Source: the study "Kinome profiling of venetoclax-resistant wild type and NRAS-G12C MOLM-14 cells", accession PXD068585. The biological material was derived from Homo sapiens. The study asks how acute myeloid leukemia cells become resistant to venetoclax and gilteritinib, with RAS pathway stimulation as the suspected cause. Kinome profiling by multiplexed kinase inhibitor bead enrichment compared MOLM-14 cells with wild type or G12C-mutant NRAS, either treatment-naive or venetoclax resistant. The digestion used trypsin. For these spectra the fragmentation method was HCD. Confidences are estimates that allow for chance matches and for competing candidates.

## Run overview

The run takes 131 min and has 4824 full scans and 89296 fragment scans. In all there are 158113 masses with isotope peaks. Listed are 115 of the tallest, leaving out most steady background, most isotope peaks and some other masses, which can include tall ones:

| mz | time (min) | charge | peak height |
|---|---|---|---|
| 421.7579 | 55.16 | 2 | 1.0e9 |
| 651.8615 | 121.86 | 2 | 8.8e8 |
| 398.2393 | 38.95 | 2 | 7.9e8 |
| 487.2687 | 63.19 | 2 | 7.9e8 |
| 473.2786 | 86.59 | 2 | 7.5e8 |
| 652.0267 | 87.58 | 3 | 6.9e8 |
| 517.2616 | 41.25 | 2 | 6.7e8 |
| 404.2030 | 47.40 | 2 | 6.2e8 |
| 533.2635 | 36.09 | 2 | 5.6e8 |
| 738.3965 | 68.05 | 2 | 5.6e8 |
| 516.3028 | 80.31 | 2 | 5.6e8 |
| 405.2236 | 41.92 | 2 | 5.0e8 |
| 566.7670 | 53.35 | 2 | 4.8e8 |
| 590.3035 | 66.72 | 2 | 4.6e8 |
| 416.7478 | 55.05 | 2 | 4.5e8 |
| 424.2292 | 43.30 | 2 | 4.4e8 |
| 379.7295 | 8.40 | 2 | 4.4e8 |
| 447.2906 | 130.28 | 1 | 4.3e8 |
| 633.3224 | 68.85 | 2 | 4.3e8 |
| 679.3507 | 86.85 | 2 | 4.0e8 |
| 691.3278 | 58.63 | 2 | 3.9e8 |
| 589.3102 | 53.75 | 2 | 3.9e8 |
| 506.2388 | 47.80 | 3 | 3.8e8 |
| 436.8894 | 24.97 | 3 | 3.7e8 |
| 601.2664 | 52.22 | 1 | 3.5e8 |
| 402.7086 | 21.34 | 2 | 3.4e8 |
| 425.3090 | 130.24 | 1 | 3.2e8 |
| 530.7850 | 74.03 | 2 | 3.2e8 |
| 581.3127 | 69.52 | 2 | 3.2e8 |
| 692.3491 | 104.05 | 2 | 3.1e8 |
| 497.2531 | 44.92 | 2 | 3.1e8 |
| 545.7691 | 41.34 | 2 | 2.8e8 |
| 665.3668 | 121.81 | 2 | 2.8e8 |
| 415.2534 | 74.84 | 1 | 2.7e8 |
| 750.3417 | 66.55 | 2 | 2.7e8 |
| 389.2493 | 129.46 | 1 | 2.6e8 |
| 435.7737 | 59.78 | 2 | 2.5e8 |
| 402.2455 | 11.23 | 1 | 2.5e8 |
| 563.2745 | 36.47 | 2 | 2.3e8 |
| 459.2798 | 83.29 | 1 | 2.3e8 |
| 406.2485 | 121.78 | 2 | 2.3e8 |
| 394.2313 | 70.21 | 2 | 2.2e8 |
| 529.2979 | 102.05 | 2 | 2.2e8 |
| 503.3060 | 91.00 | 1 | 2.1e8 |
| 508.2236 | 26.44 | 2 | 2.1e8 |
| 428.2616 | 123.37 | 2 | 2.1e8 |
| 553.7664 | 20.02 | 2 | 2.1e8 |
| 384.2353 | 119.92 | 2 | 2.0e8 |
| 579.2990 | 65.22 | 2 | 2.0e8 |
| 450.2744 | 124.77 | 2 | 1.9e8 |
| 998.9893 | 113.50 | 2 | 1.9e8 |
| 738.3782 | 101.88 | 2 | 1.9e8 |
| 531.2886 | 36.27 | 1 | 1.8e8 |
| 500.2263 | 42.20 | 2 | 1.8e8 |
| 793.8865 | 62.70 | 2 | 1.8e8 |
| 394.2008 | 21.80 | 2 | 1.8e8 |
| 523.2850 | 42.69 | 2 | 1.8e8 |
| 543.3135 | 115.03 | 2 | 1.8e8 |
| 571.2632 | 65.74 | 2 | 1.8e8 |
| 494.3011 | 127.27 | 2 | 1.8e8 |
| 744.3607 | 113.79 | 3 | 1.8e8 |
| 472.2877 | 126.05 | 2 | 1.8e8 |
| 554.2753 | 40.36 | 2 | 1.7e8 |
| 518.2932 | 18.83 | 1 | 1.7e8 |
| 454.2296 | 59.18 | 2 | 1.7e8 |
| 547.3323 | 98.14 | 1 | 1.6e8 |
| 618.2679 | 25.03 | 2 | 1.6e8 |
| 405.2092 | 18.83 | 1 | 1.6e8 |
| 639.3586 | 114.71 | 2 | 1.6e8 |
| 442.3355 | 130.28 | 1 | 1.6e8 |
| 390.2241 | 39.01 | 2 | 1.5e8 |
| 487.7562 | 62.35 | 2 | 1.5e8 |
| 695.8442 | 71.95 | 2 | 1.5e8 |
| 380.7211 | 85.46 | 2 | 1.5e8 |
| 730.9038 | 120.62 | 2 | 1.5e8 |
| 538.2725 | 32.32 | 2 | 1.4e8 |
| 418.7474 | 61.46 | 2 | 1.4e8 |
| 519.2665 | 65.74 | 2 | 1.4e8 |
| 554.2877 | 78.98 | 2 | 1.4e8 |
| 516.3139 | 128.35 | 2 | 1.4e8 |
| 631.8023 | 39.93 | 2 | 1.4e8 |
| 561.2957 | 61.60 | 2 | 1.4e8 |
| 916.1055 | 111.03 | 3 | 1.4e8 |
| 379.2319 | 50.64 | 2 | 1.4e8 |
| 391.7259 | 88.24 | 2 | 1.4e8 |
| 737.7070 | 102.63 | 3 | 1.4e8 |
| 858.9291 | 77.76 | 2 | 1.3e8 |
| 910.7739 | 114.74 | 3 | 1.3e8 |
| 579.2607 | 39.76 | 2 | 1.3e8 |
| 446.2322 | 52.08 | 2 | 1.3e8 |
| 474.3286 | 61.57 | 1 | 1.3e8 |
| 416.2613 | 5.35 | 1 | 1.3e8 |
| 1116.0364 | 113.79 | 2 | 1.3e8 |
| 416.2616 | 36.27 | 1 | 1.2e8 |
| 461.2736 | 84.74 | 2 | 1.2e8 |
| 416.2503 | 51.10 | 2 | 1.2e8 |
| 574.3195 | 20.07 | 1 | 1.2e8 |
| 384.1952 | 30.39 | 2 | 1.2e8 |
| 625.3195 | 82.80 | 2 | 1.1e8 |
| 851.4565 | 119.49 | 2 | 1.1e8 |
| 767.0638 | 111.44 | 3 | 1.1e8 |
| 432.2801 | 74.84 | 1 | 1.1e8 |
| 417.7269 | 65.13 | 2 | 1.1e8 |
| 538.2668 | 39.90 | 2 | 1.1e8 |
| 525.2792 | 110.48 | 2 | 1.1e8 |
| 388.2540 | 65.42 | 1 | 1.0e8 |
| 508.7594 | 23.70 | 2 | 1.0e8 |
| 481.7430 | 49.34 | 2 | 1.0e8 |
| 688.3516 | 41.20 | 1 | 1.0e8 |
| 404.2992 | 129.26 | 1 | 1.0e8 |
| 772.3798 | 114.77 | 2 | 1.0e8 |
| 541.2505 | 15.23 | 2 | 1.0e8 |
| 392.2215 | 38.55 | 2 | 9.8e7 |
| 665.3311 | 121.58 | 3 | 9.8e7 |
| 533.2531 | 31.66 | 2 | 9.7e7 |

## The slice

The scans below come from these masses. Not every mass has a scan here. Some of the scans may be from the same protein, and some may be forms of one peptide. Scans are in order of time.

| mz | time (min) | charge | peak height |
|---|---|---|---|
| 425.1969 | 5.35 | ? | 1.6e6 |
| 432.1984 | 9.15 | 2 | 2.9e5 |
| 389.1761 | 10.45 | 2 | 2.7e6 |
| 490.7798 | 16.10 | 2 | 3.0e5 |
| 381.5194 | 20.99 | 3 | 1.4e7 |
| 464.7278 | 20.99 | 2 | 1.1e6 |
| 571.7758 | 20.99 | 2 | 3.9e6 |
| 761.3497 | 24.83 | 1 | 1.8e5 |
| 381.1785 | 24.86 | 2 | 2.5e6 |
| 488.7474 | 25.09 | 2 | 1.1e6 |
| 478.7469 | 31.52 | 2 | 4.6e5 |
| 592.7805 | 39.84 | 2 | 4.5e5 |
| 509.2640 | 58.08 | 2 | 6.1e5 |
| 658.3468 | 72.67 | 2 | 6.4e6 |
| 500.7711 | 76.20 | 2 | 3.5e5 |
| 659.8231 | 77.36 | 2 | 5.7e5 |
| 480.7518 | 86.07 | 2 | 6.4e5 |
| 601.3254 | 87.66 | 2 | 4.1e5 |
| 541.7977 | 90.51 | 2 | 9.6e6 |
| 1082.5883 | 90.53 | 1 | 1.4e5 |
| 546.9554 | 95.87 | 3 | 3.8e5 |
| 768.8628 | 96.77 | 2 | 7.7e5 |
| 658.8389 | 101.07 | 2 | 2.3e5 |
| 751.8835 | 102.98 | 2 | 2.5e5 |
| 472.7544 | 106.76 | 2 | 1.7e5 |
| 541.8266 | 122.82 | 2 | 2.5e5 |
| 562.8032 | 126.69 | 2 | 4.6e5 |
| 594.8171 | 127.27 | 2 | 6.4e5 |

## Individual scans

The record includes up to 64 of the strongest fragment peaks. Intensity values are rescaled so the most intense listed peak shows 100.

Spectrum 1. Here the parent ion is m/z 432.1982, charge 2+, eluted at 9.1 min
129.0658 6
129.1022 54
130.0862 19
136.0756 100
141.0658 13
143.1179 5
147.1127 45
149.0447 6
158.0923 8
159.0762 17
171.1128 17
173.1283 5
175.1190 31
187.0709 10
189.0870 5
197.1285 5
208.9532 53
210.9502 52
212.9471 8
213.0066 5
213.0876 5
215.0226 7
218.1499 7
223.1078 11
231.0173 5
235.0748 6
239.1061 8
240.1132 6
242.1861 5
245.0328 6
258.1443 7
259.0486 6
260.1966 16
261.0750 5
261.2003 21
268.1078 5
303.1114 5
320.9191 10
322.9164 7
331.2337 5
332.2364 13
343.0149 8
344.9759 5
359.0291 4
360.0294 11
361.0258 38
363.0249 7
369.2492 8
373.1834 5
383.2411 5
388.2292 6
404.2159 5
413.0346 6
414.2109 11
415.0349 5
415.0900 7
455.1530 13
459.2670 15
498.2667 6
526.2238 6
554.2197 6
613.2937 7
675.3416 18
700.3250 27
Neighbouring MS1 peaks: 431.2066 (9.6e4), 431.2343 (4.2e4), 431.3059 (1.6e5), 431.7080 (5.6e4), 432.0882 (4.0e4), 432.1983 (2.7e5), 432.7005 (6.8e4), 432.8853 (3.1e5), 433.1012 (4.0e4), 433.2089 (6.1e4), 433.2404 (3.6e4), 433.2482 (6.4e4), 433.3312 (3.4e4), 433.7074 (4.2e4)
Call: YSDDHVK
Chance of being right: 0.99
Close rivals: none close
Interpreted peaks:
147.1127  y1
383.2411  y3
498.2667  y4
613.2937  y5
700.3250  y6
129.1022  y1-H2O
130.0862  y1-NH3
223.1078  a2
455.1530  internal SDDH
136.0756  imm. Y

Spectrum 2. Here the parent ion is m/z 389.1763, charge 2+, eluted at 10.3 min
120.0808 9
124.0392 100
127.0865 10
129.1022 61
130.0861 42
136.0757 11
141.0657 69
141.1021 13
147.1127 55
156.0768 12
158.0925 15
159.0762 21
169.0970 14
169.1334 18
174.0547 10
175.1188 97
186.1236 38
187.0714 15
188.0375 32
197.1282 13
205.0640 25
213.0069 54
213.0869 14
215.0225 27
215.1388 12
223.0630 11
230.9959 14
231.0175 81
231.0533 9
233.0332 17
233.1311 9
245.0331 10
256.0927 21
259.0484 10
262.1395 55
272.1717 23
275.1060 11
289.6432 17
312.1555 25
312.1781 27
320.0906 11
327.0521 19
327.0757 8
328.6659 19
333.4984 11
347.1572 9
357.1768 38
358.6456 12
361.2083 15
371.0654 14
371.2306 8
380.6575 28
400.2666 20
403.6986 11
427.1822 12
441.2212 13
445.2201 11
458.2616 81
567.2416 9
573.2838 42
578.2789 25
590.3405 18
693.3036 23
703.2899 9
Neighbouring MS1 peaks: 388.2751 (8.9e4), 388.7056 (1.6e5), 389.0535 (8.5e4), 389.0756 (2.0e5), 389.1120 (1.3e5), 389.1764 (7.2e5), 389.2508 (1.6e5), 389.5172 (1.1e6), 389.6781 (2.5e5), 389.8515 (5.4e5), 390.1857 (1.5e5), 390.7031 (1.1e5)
Call: GM[Oxidation]DPVDK
Chance of being right: 0.99
Close rivals: none close
Interpreted peaks:
147.1127  y1
262.1395  y2
361.2083  y3
458.2616  y4
573.2838  y5
205.0640  b2
320.0906  b3
129.1022  y1-H2O
130.0861  y1-NH3
703.2899  y6-NH3
141.0657  b2-CH4SO
256.0927  b3-CH4SO
567.2416  b6-CH4SO
357.1768  parent-CH4SO^2
312.1555  internal DPV
427.1822  internal DPVD

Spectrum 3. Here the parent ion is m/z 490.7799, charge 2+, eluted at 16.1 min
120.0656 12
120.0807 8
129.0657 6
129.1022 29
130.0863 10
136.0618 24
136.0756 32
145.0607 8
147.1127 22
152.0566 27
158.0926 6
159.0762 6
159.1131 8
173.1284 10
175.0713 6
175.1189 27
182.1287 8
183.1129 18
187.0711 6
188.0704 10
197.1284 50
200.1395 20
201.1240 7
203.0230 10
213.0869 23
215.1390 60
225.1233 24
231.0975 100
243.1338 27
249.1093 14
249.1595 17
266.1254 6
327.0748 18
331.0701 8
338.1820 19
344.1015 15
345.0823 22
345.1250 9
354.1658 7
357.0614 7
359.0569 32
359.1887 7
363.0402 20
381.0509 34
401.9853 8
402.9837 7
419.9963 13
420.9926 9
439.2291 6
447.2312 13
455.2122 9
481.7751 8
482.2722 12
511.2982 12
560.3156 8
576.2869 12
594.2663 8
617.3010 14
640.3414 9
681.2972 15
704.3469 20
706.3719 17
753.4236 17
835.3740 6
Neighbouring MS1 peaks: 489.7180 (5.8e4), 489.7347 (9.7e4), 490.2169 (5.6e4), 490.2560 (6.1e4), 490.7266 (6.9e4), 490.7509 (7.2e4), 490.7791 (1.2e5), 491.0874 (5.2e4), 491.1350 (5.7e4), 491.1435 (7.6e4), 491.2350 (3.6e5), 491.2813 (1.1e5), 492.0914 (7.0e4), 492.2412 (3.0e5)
Call: QVLEHQVK
Chance of being right: 0.80
Close rivals: none close
Interpreted peaks:
147.1127  y1
511.2982  y4
640.3414  y5
753.4236  y6
129.1022  y1-H2O
130.0863  y1-NH3
359.1887  b6-H2O^2
200.1395  a2
481.7751  parent-H2O^2
482.2722  parent-NH3^2

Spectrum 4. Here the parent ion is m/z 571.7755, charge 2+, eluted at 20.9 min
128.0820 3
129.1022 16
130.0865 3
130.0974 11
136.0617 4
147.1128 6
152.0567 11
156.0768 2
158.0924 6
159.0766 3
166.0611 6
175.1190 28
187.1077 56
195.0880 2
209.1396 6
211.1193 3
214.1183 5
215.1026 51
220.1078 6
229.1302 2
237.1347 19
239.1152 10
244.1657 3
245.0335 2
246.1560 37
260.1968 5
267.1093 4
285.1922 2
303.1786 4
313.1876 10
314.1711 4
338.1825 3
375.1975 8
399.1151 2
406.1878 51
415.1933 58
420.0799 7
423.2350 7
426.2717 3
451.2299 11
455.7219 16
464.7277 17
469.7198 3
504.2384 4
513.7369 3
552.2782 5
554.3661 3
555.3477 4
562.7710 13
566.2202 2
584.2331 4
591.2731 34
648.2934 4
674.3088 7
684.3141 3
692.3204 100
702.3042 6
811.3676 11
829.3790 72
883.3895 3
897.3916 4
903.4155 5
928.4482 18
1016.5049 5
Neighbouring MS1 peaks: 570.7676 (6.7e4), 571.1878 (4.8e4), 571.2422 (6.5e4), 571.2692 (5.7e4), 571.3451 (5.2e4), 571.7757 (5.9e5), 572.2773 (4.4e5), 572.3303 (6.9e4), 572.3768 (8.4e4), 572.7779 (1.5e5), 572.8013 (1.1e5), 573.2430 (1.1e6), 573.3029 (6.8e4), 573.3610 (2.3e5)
Call: DVVHTSEEAR
Chance of being right: 0.99
Close rivals: none close
Interpreted peaks:
175.1190  y1
246.1560  y2
375.1975  y3
504.2384  y4
591.2731  y5
692.3204  y6
829.3790  y7
415.1933  y7^2
928.4482  y8
464.7277  y8^2
215.1026  b2
314.1711  b3
451.2299  b4
552.2782  b5
897.3916  b8
158.0924  y1-NH3
229.1302  y2-NH3
674.3088  y6-H2O
811.3676  y7-H2O
406.1878  y7-H2O^2
455.7219  y8-H2O^2
187.1077  a2
423.2350  a4
562.7710  parent-H2O^2
209.1396  internal VH-CO
211.1193  internal HT-CO
237.1347  internal VH
239.1152  internal HT
338.1825  internal VHT

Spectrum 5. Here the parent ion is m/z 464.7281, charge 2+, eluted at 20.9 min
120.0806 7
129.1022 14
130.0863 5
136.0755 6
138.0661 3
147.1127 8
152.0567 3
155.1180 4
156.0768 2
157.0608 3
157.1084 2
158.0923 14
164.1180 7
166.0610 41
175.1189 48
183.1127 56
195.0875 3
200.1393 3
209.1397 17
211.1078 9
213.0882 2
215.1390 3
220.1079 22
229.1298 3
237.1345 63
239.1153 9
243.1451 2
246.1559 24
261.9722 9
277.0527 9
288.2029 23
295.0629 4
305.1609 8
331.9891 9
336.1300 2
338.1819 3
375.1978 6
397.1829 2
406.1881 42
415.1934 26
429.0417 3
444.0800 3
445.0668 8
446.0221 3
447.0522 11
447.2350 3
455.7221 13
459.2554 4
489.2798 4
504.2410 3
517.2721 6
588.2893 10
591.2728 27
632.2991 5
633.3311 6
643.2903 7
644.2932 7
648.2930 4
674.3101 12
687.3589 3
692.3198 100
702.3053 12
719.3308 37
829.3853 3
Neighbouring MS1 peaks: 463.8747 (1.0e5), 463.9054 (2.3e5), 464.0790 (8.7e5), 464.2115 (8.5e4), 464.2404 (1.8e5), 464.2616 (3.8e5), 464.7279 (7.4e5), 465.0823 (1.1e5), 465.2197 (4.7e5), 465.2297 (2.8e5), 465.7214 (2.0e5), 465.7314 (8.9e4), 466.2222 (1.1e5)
Against scan 4, the neutral mass is about 214.09 Da lighter. The two peak together, so the shorter may have broken off the longer in the ion source. Shared peaks include that scan's y1, y2, y3, y4, y5, y6, y7 and y7^2. Moved by the same mass: that scan's b4 to 237.1345 (b2 here), b5 to 338.1819 (b3 here).
Call: VHTSEEAR
Chance of being right: 0.99
Close rivals: none close
Interpreted peaks:
175.1189  y1
246.1559  y2
375.1978  y3
504.2410  y4
591.2728  y5
692.3198  y6
829.3853  y7
415.1934  y7^2
237.1345  b2
338.1819  b3
157.1084  y1-H2O
158.0923  y1-NH3
229.1298  y2-NH3
674.3101  y6-H2O
406.1881  y7-H2O^2
209.1397  a2
455.7221  parent-H2O^2
239.1153  internal HT

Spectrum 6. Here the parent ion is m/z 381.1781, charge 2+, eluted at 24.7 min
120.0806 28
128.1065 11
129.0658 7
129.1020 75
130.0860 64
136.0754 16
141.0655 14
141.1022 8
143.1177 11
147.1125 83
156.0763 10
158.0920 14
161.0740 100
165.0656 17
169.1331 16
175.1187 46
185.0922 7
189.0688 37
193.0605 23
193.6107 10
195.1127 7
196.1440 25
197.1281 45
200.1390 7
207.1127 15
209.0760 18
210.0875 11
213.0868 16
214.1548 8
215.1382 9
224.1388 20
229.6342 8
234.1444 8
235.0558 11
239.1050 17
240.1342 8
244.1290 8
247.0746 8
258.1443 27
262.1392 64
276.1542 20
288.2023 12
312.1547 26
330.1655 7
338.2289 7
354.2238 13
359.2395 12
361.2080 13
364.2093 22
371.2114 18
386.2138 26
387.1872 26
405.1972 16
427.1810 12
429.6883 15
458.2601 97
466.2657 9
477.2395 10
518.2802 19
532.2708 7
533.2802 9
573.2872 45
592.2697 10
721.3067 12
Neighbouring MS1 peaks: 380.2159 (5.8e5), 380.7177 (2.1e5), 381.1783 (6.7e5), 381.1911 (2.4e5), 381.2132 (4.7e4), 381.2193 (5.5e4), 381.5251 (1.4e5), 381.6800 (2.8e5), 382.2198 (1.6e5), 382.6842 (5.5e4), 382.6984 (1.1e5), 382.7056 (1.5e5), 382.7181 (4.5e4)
Relative to scan 2, the neutral mass is about 16.00 Da lighter. The peaks in common include scan 2's y1, y2, y3, y4 and y5. Shifted by that mass: scan 2's b2 to 189.0688.
Call: GMDPVDK
Chance of being right: 0.99
Close rivals: none close
Interpreted peaks:
147.1125  y1
262.1392  y2
361.2080  y3
458.2601  y4
229.6342  y4^2
573.2872  y5
189.0688  b2
129.1020  y1-H2O
130.0860  y1-NH3
244.1290  y2-H2O
161.0740  a2
312.1547  internal DPV
427.1810  internal DPVD

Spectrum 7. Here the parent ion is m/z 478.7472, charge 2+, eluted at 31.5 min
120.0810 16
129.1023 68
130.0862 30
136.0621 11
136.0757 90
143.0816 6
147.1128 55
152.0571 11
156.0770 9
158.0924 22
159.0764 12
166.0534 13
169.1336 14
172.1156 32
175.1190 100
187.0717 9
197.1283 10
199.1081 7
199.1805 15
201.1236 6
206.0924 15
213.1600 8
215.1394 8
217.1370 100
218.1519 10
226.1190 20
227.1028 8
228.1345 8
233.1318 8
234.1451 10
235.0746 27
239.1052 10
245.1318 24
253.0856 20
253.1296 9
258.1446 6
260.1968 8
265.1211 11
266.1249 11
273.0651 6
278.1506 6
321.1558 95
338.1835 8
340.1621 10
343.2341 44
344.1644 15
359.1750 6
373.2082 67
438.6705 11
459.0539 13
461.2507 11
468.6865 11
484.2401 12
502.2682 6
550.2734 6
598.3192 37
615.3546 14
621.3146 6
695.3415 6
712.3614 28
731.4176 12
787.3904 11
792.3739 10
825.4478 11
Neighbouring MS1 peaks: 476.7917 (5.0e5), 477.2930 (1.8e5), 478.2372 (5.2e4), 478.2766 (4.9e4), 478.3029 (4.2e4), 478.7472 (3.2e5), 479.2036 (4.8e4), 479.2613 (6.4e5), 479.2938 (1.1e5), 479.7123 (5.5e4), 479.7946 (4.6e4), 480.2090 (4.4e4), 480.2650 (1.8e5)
Call: MLNPQPEK
Chance of being right: 0.99
Close rivals: none close
Interpreted peaks:
147.1128  y1
373.2082  y3
598.3192  y5
712.3614  y6
825.4478  y7
245.1318  b2
359.1750  b3
129.1023  y1-H2O
130.0862  y1-NH3
258.1446  y2-H2O
484.2401  y4-NH3
695.3415  y6-NH3
792.3739  b7-H2O
217.1370  a2
340.1621  internal NPQ

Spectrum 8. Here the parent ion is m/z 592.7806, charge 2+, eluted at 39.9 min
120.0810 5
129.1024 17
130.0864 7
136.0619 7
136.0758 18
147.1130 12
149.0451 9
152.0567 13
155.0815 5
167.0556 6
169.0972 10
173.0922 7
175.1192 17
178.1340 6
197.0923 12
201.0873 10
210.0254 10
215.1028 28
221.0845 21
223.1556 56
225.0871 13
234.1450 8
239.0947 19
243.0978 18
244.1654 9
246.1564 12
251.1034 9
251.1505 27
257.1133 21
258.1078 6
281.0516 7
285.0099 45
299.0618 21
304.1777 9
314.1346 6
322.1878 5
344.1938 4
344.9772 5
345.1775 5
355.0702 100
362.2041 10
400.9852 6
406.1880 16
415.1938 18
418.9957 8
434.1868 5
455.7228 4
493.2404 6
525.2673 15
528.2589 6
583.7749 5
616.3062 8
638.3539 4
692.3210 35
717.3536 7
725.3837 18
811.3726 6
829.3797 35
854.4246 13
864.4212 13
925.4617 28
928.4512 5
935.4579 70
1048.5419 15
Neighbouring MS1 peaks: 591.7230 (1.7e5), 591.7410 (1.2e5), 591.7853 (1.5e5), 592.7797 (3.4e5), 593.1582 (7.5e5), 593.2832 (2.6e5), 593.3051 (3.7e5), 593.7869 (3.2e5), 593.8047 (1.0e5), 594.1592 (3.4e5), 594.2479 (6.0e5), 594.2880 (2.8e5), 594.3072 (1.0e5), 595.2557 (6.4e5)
Against scan 4, the neutral mass is about 42.01 Da heavier. Shared peaks include scan 4's y1, y2, y6, y7, y7^2 and y8. Moved by the same mass: scan 4's b2 to 257.1133, b4 to 493.2404.
Call: [Acetyl]-DVVHTSEEAR
Chance of being right: 0.60
Close rivals: none close
Interpreted peaks:
175.1192  y1
246.1564  y2
692.3210  y6
829.3797  y7
415.1938  y7^2
928.4512  y8
257.1133  b2
493.2404  b4
811.3726  y7-H2O
406.1880  y7-H2O^2
455.7228  y8-H2O^2
583.7749  parent-H2O^2

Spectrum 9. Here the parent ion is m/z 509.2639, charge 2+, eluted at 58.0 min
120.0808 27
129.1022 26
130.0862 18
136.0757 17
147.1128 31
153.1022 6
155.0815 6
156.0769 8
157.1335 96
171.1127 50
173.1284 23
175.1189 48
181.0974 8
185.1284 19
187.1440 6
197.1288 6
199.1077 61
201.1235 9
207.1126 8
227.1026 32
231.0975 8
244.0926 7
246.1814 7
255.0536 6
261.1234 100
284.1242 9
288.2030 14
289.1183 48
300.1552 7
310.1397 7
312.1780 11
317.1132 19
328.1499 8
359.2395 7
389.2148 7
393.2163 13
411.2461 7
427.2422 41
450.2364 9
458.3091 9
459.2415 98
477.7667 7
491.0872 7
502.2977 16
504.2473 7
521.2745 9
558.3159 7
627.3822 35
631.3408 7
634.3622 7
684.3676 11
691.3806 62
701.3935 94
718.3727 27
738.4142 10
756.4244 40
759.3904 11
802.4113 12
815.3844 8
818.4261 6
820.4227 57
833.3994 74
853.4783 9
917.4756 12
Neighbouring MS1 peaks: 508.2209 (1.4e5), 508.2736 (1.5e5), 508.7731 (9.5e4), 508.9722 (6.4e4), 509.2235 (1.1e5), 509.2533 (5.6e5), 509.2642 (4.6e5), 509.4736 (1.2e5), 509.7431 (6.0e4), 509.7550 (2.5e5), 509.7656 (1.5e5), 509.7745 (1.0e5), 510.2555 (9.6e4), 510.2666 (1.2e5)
Call: AIDSELVDR
Chance of being right: 0.99
Close rivals: none close
Interpreted peaks:
175.1189  y1
389.2148  y3
502.2977  y4
631.3408  y5
718.3727  y6
833.3994  y7
185.1284  b2
300.1552  b3
815.3844  y7-H2O
157.1335  a2

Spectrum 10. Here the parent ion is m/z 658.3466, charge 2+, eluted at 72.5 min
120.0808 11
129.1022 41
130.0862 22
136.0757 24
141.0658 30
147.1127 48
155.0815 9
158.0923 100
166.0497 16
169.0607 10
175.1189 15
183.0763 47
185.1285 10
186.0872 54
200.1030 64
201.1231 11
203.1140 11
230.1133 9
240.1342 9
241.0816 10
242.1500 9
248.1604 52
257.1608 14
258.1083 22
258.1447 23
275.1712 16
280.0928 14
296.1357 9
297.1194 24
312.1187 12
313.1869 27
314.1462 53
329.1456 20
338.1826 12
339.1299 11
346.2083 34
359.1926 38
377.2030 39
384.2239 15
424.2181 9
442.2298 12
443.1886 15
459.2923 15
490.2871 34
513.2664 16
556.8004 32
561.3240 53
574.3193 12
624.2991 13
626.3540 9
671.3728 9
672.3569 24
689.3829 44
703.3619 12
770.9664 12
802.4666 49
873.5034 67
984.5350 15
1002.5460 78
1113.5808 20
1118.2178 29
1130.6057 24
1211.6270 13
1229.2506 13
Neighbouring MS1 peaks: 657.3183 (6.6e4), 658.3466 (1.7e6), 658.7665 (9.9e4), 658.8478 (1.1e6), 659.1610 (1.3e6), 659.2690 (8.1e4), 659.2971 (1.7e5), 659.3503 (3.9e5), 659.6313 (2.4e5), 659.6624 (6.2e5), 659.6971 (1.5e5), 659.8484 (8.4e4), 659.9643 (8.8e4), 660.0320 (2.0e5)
Call: NAQEALQAIETK
Chance of being right: 0.99
Close rivals: none close
Interpreted peaks:
147.1127  y1
248.1604  y2
377.2030  y3
490.2871  y4
561.3240  y5
689.3829  y6
802.4666  y7
873.5034  y8
1002.5460  y9
1130.6057  y10
186.0872  b2
314.1462  b3
443.1886  b4
129.1022  y1-H2O
130.0862  y1-NH3
359.1926  y3-H2O
671.3728  y6-H2O
672.3569  y6-NH3
984.5350  y9-H2O
1113.5808  y10-NH3
556.8004  y10-H2O^2
169.0607  b2-NH3
296.1357  b3-H2O
297.1194  b3-NH3
158.0923  a2
185.1285  internal AL
200.1030  internal AQ
230.1133  internal QE-CO
242.1500  internal LQ
258.1083  internal QE
313.1869  internal ALQ
329.1456  internal AQE
384.2239  internal ALQA
442.2298  internal QEAL

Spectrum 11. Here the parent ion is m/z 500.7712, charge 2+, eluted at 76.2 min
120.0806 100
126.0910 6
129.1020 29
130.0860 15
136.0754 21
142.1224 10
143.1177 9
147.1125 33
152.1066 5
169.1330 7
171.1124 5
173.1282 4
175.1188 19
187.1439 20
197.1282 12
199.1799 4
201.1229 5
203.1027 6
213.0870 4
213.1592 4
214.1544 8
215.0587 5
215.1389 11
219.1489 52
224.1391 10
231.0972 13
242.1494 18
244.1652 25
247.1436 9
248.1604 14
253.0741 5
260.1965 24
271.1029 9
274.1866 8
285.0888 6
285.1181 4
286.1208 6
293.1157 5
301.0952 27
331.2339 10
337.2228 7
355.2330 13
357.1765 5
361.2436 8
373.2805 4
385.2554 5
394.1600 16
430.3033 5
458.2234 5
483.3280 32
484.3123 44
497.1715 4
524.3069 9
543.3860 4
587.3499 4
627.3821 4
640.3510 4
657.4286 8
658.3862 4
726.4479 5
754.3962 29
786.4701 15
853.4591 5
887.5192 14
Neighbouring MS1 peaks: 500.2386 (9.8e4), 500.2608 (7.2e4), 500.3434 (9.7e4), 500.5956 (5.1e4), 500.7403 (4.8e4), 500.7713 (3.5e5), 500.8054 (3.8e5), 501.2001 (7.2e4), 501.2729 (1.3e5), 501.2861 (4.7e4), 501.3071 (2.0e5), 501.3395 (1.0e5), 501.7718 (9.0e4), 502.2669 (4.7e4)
Call: FVTEYLTK
Chance of being right: 0.99
Close rivals: none close
Interpreted peaks:
147.1125  y1
248.1604  y2
361.2436  y3
524.3069  y4
754.3962  y6
853.4591  y7
247.1436  b2
129.1020  y1-H2O
130.0860  y1-NH3
219.1489  a2
394.1600  internal TEY
120.0806  imm. F
136.0754  imm. Y

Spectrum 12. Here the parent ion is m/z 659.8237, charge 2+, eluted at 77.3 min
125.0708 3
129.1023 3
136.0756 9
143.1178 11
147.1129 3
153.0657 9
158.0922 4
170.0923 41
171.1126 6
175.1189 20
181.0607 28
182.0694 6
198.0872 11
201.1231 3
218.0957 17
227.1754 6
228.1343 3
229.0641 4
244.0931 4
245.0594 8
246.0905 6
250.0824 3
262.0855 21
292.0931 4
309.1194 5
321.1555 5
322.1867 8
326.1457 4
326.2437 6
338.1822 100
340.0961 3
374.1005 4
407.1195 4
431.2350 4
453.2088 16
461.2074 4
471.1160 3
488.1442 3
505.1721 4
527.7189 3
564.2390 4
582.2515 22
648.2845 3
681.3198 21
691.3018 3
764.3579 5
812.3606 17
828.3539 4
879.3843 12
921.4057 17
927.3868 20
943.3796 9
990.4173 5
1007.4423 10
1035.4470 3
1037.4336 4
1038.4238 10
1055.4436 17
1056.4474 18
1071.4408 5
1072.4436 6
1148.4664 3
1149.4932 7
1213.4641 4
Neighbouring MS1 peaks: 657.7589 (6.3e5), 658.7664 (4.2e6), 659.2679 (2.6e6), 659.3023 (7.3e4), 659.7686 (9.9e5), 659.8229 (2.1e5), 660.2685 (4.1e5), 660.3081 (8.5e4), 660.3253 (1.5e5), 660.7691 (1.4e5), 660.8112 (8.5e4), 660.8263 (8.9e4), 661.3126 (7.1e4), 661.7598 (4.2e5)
Call: LGLNPNADSDFR
Chance of being right: 0.70
Close rivals: none close
Interpreted peaks:
175.1189  y1
322.1867  y2
921.4057  y8
461.2074  y8^2
1035.4470  y9
171.1126  b2
158.0922  y1-NH3
143.1178  a2

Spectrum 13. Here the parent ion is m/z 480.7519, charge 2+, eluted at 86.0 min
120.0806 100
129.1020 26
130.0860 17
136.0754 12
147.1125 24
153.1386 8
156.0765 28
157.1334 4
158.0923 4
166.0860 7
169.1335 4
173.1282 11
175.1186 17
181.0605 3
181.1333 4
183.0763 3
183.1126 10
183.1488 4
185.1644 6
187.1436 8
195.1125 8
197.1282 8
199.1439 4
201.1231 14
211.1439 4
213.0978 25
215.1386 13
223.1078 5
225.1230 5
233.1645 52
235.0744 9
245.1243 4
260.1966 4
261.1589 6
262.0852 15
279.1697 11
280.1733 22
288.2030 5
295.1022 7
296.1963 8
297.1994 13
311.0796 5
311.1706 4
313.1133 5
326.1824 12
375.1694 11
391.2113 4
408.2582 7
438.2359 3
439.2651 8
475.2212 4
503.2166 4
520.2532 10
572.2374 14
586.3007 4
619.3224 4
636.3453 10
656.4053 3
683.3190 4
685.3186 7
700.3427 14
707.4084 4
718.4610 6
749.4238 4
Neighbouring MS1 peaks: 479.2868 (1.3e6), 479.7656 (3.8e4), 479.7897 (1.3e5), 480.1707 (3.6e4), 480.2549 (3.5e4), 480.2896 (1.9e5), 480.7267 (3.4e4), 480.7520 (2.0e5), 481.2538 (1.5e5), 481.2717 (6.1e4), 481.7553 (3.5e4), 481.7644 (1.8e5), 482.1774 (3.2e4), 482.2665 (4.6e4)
Call: FINM[Oxidation]LLGH
Chance of being right: 0.99
Close rivals: none close
Interpreted peaks:
156.0765  y1
213.0978  y2
326.1824  y3
439.2651  y4
586.3007  y5
700.3427  y6
261.1589  b2
636.3453  y6-CH4SO
683.3190  y6-NH3
749.4238  y7-CH4SO
233.1645  a2
375.1694  internal INM[Oxidation]
120.0806  imm. F

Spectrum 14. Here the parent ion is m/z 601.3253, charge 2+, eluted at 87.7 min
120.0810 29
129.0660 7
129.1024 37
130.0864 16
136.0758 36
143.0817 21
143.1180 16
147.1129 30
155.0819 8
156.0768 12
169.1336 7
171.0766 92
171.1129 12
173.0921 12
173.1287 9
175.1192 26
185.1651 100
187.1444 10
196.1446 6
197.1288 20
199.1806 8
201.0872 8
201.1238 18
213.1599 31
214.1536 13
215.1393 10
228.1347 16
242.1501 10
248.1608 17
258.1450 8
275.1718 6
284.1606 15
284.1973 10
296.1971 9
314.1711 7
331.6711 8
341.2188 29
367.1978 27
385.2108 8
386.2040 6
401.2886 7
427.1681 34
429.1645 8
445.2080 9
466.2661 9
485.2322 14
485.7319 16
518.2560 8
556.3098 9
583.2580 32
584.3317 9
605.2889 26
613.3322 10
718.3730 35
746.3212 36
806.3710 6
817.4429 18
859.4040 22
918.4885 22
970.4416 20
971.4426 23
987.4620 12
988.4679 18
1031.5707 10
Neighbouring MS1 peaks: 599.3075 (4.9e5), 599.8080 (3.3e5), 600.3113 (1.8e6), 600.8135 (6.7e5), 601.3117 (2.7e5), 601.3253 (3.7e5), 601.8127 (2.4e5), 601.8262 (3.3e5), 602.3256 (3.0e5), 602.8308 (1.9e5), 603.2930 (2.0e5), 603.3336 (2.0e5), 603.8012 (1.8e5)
Call: [Acetyl]-QLTVLSDQQK
Chance of being right: 0.90
Close rivals: none close
Interpreted peaks:
147.1129  y1
275.1718  y2
518.2560  y4
605.2889  y5
718.3730  y6
817.4429  y7
918.4885  y8
1031.5707  y9
171.0766  b1
284.1606  b2
385.2108  b3
129.1024  y1-H2O
130.0864  y1-NH3
258.1450  y2-NH3
386.2040  y3-NH3
367.1978  b3-H2O
466.2661  b4-H2O
143.0817  a1

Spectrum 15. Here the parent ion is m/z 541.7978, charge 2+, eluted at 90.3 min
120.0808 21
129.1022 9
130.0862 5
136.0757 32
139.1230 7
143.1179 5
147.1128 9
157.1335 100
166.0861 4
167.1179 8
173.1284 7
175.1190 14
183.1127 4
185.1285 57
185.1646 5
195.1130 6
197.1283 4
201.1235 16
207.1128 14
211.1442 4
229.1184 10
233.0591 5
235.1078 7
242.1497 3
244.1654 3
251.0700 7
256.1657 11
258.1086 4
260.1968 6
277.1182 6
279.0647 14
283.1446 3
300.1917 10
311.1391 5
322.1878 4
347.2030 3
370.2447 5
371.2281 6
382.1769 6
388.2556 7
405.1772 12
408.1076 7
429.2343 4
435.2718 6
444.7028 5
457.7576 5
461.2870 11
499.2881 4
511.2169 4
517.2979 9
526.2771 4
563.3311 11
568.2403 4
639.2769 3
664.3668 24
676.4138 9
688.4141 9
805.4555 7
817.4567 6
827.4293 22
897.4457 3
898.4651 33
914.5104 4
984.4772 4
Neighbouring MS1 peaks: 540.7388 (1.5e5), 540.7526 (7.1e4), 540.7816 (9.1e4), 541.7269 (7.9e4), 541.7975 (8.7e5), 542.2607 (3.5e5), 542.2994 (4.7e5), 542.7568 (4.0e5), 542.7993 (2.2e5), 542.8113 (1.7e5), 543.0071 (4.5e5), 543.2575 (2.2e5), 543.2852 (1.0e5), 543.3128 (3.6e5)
Call: ALAYFEQLK
Chance of being right: 0.99
Close rivals: none close
Interpreted peaks:
147.1128  y1
260.1968  y2
388.2556  y3
517.2979  y4
664.3668  y5
827.4293  y6
898.4651  y7
185.1285  b2
256.1657  b3
129.1022  y1-H2O
130.0862  y1-NH3
370.2447  y3-H2O
371.2281  y3-NH3
499.2881  y4-H2O
167.1179  b2-H2O
157.1335  a2
207.1128  internal AY-CO
235.1078  internal AY
242.1497  internal QL
258.1086  internal EQ
277.1182  internal FE
283.1446  internal YF-CO
311.1391  internal YF
382.1769  internal AYF
405.1772  internal FEQ
511.2169  internal AYFE
568.2403  internal YFEQ
120.0808  imm. F
136.0757  imm. Y

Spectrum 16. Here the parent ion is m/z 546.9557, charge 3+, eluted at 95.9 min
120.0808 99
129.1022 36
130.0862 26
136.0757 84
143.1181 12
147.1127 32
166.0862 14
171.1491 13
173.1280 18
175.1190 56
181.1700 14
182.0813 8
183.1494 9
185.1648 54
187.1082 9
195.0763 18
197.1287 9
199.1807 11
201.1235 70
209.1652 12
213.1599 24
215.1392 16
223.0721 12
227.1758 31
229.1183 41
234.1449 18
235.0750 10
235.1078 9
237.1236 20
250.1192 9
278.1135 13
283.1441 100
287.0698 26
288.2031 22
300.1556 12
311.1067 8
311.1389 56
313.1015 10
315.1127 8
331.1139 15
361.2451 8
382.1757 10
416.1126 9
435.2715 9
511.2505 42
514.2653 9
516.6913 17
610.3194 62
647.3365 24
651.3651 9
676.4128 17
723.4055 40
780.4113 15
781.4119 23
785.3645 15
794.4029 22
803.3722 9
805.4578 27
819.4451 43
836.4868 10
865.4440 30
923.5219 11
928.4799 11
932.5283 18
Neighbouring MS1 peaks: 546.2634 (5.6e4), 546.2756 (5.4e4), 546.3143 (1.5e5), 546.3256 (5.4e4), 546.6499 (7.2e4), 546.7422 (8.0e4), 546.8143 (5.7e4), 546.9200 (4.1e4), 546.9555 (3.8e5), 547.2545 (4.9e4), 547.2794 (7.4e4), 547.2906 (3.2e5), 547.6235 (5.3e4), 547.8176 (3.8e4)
Call: LVNGM[Oxidation]GQSLIVSW[Trp->Kynurenin]SK
Chance of being right: 0.90
Close rivals: none close
Interpreted peaks:
147.1127  y1
234.1449  y2
511.2505  y4
610.3194  y5
723.4055  y6
836.4868  y7
923.5219  y8
213.1599  b2
803.3722  b8
129.1022  y1-H2O
130.0862  y1-NH3
785.3645  b8-H2O
185.1648  a2

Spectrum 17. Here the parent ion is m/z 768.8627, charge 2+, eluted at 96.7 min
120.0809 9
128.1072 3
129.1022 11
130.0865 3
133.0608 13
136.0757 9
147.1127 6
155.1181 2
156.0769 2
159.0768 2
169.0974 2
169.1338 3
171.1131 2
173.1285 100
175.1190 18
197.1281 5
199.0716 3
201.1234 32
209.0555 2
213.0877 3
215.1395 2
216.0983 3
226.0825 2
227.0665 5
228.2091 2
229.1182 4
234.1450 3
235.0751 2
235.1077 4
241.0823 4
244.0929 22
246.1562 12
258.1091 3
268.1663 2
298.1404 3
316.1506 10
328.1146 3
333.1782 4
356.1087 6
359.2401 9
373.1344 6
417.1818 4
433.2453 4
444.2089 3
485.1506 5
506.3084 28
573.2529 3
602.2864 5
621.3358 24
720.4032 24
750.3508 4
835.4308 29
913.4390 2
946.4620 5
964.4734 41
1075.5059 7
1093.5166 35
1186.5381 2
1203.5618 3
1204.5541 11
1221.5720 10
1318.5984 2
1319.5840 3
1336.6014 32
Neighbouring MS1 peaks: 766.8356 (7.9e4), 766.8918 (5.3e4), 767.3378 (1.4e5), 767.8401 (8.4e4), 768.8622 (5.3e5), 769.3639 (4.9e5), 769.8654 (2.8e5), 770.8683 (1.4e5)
Call: SIDQEEDVDFLAR
Chance of being right: 0.99
Close rivals: none close
Interpreted peaks:
175.1190  y1
246.1562  y2
359.2401  y3
506.3084  y4
621.3358  y5
720.4032  y6
835.4308  y7
964.4734  y8
1093.5166  y9
1221.5720  y10
1336.6014  y11
201.1234  b2
316.1506  b3
444.2089  b4
573.2529  b5
946.4620  y8-H2O
1075.5059  y9-H2O
1203.5618  y10-H2O
1204.5541  y10-NH3
602.2864  y10-H2O^2
1318.5984  y11-H2O
1319.5840  y11-NH3
298.1404  b3-H2O
173.1285  a2
216.0983  internal DQ-CO
229.1182  internal ID
244.0929  internal DQ
258.1091  internal QE
373.1344  internal DQE
120.0809  imm. F

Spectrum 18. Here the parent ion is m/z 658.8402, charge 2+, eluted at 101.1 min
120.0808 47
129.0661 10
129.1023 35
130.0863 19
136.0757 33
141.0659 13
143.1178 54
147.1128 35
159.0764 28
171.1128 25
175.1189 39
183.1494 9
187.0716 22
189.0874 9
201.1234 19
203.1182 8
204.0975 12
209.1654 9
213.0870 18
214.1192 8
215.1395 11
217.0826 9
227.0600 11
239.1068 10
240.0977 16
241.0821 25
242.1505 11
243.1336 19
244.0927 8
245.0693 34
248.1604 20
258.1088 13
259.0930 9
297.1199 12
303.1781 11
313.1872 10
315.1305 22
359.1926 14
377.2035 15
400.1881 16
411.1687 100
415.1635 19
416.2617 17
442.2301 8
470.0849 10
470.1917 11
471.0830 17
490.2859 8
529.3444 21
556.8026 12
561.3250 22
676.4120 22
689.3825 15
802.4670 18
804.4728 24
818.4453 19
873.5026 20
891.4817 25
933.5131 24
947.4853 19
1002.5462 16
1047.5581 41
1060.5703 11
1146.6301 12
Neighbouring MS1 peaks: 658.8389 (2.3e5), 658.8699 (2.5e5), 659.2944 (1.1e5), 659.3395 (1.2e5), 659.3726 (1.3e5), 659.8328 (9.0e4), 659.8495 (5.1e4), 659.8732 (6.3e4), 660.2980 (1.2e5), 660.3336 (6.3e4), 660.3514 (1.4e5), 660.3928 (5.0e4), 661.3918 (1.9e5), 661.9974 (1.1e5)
Against scan 10, the neutral mass is about 0.99 Da heavier. The peaks in common include that scan's y2, y3, y4, y5, y6, y7, y8 and y9. Shifted by that mass: scan 10's b2 to 187.0716, b3 to 315.1305.
Call: N[Deamidated]AQEALQAIETK
Chance of being right: 0.98
Close rivals: none close
Interpreted peaks:
147.1128  y1
248.1604  y2
377.2035  y3
490.2859  y4
561.3250  y5
689.3825  y6
802.4670  y7
873.5026  y8
1002.5462  y9
187.0716  b2
315.1305  b3
129.1023  y1-H2O
130.0863  y1-NH3
359.1926  y3-H2O
556.8026  y10-H2O^2
297.1199  b3-H2O
159.0764  a2
313.1872  internal ALQ
442.2301  internal QEAL

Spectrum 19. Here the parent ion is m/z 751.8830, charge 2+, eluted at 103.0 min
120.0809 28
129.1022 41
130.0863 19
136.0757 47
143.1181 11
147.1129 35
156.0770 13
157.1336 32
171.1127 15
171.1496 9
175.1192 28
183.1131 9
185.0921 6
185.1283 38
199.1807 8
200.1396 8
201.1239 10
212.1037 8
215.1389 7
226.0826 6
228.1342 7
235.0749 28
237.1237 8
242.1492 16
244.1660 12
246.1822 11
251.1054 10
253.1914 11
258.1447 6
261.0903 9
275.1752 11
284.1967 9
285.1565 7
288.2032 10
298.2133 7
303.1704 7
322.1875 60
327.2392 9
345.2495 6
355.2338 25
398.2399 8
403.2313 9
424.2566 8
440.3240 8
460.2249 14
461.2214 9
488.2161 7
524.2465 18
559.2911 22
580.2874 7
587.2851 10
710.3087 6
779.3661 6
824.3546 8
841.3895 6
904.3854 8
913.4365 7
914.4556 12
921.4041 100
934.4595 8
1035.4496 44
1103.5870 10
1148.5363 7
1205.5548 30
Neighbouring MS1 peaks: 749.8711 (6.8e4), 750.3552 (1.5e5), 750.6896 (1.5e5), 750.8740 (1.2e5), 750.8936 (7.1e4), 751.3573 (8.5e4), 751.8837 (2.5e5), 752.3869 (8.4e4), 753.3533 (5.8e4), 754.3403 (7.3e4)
Call: ALLGLNPNADSDFR
Chance of being right: 0.99
Close rivals: none close
Interpreted peaks:
175.1192  y1
322.1875  y2
524.2465  y4
710.3087  y6
824.3546  y7
921.4041  y8
1035.4496  y9
1148.5363  y10
1205.5548  y11
185.1283  b2
298.2133  b3
355.2338  b4
904.3854  y8-NH3
157.1336  a2
327.2392  a4
143.1181  internal LG-CO
171.1127  internal LG
200.1396  internal LN-CO
212.1037  internal NP
228.1342  internal LN
284.1967  internal LLG
285.1565  internal GLN
398.2399  internal LGLN
120.0809  imm. F

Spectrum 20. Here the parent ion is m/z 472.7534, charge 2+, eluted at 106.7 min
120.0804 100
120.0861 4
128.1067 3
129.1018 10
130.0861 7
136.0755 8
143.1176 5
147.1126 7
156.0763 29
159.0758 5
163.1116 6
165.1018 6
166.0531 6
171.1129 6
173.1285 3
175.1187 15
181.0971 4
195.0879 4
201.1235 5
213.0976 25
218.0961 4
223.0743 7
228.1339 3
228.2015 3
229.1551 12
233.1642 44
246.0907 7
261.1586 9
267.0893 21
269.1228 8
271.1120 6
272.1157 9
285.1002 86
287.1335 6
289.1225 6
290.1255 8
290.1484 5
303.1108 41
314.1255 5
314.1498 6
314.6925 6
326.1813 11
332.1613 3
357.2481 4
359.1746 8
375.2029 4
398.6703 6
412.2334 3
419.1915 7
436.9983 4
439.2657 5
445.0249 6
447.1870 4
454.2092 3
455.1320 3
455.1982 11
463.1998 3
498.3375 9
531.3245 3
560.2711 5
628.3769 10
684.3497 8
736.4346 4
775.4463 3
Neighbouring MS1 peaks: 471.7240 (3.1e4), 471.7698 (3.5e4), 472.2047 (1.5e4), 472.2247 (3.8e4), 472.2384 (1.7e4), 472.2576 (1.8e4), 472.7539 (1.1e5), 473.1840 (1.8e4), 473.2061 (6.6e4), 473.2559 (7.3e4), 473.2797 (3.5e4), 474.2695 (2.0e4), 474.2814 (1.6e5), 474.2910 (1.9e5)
Relative to scan 13, the neutral mass is about 16.00 Da lighter. Recurring here: that scan's b2, y1, y2, y3 and y4. Moved by the same mass: that scan's y6 to 684.3497.
Call: FINMLLGH
Chance of being right: 0.99
Close rivals: none close
Interpreted peaks:
156.0763  y1
213.0976  y2
326.1813  y3
439.2657  y4
684.3497  y6
261.1586  b2
375.2029  b3
195.0879  y2-H2O
233.1642  a2
359.1746  internal INM
120.0804  imm. F

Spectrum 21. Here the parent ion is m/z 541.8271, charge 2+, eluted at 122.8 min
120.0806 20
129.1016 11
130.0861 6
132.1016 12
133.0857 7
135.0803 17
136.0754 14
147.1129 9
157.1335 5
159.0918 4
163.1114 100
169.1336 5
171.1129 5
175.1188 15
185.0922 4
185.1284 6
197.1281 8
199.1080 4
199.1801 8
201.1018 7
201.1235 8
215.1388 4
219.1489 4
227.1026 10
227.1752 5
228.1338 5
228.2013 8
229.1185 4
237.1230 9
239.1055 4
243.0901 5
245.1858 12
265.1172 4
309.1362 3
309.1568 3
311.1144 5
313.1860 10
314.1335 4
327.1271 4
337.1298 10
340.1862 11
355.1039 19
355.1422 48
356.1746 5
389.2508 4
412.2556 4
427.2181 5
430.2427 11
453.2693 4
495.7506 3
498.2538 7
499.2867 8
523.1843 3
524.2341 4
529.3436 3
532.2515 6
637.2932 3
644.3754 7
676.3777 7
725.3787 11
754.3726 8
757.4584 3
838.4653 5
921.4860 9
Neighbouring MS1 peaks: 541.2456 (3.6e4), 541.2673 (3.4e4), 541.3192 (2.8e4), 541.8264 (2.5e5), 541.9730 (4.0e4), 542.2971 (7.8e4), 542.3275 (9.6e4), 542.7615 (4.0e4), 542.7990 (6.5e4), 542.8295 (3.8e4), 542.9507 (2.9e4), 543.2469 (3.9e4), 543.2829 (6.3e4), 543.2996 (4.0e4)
Call: LAQVSPELLL
Chance of being right: 0.90
Close rivals: none close
Interpreted peaks:
132.1016  y1
245.1858  y2
185.1284  b2
313.1860  b3
412.2556  b4
499.2867  b5
725.3787  b7
838.4653  b8
227.1752  y2-H2O
157.1335  a2

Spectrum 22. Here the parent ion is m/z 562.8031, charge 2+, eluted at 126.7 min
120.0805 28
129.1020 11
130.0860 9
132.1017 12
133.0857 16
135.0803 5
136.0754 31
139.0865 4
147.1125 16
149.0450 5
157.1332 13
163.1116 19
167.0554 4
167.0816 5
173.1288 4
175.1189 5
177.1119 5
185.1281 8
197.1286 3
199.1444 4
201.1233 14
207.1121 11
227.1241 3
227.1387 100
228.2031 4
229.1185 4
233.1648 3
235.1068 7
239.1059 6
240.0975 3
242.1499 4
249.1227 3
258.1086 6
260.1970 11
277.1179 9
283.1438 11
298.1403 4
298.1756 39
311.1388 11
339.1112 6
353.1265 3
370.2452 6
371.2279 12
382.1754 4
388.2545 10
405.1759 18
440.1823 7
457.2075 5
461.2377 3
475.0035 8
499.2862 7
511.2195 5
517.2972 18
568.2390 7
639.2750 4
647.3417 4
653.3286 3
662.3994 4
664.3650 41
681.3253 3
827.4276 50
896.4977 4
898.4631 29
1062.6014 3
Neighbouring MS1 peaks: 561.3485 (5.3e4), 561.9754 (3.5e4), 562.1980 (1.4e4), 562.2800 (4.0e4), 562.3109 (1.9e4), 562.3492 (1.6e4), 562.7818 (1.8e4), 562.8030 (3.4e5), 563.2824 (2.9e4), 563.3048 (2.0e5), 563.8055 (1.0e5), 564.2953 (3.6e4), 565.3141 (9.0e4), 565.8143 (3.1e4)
Relative to scan 15, this peptide measures about 42.01 Da heavier. Shared peaks include scan 15's y1, y2, y3, y4, y5, y6 and y7. Moved by the same mass: that scan's b2 to 227.1387, b3 to 298.1756.
Call: [Acetyl]-ALAYFEQLK
Chance of being right: 0.90
Close rivals: none close
Interpreted peaks:
147.1125  y1
260.1970  y2
388.2545  y3
517.2972  y4
664.3650  y5
827.4276  y6
898.4631  y7
227.1387  b2
298.1756  b3
461.2377  b4
129.1020  y1-H2O
130.0860  y1-NH3
370.2452  y3-H2O
371.2279  y3-NH3
499.2862  y4-H2O
647.3417  y5-NH3
199.1444  a2
157.1332  internal LA-CO
185.1281  internal LA
207.1121  internal AY-CO
235.1068  internal AY
240.0975  internal EQ-H2O
242.1499  internal QL
249.1227  internal FE-CO
258.1086  internal EQ
277.1179  internal FE
283.1438  internal YF-CO
311.1388  internal YF
382.1754  internal AYF
405.1759  internal FEQ
440.1823  internal YFE
511.2195  internal AYFE
568.2390  internal YFEQ
120.0805  imm. F
136.0754  imm. Y

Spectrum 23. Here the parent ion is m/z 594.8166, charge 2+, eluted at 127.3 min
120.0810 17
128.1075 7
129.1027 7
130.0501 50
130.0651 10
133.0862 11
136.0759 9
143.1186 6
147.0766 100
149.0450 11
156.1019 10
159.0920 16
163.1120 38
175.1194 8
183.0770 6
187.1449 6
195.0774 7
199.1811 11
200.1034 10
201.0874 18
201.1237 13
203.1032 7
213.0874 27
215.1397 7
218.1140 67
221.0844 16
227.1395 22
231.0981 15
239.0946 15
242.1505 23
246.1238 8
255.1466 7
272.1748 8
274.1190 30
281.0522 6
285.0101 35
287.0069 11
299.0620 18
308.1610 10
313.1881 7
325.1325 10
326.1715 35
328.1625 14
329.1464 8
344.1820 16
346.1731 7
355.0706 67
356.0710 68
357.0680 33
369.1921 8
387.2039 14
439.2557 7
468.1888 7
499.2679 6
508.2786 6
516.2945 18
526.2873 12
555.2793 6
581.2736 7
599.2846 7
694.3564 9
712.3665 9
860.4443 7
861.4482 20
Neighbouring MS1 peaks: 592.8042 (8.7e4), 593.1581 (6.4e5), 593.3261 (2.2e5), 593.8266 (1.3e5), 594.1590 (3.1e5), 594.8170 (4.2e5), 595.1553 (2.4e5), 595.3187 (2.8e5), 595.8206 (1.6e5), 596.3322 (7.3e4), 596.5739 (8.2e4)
Call: ETLISWLQAQ
Chance of being right: 0.99
Close rivals: none close
Interpreted peaks:
147.0766  y1
218.1140  y2
346.1731  y3
231.0981  b2
344.1820  b3
130.0501  y1-NH3
200.1034  y2-H2O
201.0874  y2-NH3
328.1625  y3-H2O
329.1464  y3-NH3
213.0874  b2-H2O
326.1715  b3-H2O
439.2557  b4-H2O
526.2873  b5-H2O
712.3665  b6-H2O
203.1032  a2
313.1881  internal LQA
369.1921  internal ISW-H2O
387.2039  internal ISW
499.2679  internal WLQA
159.0920  imm. W

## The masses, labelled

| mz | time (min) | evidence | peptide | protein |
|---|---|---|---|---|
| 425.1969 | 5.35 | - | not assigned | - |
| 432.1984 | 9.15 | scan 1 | YSDDHVK | XPOT |
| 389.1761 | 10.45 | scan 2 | GM[Oxidation]DPVDK | XPOT |
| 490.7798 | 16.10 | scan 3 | QVLEHQVK (uncertain) | XPOT, if the peptide is right |
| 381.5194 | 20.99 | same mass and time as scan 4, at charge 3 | DVVHTSEEAR | XPOT |
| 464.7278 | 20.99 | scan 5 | VHTSEEAR | XPOT |
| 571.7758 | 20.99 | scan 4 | DVVHTSEEAR | XPOT |
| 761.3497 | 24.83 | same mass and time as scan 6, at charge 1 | GMDPVDK | XPOT |
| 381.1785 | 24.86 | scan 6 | GMDPVDK | XPOT |
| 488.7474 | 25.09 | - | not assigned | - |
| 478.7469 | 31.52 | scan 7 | MLNPQPEK | XPOT |
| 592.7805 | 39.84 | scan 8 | [Acetyl]-DVVHTSEEAR (uncertain) | XPOT, if the peptide is right |
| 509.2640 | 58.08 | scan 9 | AIDSELVDR | XPOT |
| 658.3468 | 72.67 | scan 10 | NAQEALQAIETK | XPOT |
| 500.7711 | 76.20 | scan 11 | FVTEYLTK | XPOT |
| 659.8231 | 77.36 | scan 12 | LGLNPNADSDFR (uncertain) | XPOT, if the peptide is right |
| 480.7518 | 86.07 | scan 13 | FINM[Oxidation]LLGH | XPOT |
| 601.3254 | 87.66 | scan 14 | [Acetyl]-QLTVLSDQQK | XPOT |
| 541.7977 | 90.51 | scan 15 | ALAYFEQLK | XPOT |
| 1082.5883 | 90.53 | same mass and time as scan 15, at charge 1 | ALAYFEQLK | XPOT |
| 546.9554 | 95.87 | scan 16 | LVNGM[Oxidation]GQSLIVSW[Trp->Kynurenin]SK | XPOT |
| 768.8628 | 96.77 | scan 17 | SIDQEEDVDFLAR | XPOT |
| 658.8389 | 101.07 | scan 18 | N[Deamidated]AQEALQAIETK | XPOT |
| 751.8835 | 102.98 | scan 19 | ALLGLNPNADSDFR | XPOT |
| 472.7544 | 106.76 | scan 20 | FINMLLGH | XPOT |
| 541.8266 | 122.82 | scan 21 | LAQVSPELLL | XPOT |
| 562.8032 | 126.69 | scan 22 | [Acetyl]-ALAYFEQLK | XPOT |
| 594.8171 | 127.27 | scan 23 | ETLISWLQAQ | XPOT |

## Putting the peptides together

- Scans 1, 2, 4, 5, 6, 7, 9, 10, 11, 13, 14, 15, 16, 17, 18, 19, 20, 21, 22 and 23: 16 peptides of Exportin-T (XPOT, O43592). These scans cover residues 5-18, 21-29, 47-53, 81-98, 113-120, 148-166, 226-233, 254-260, 278-290, 294-308, 317-328, 360-369 and 415-424 of its 962 residues. Scans 3, 8 and 12 may belong here too.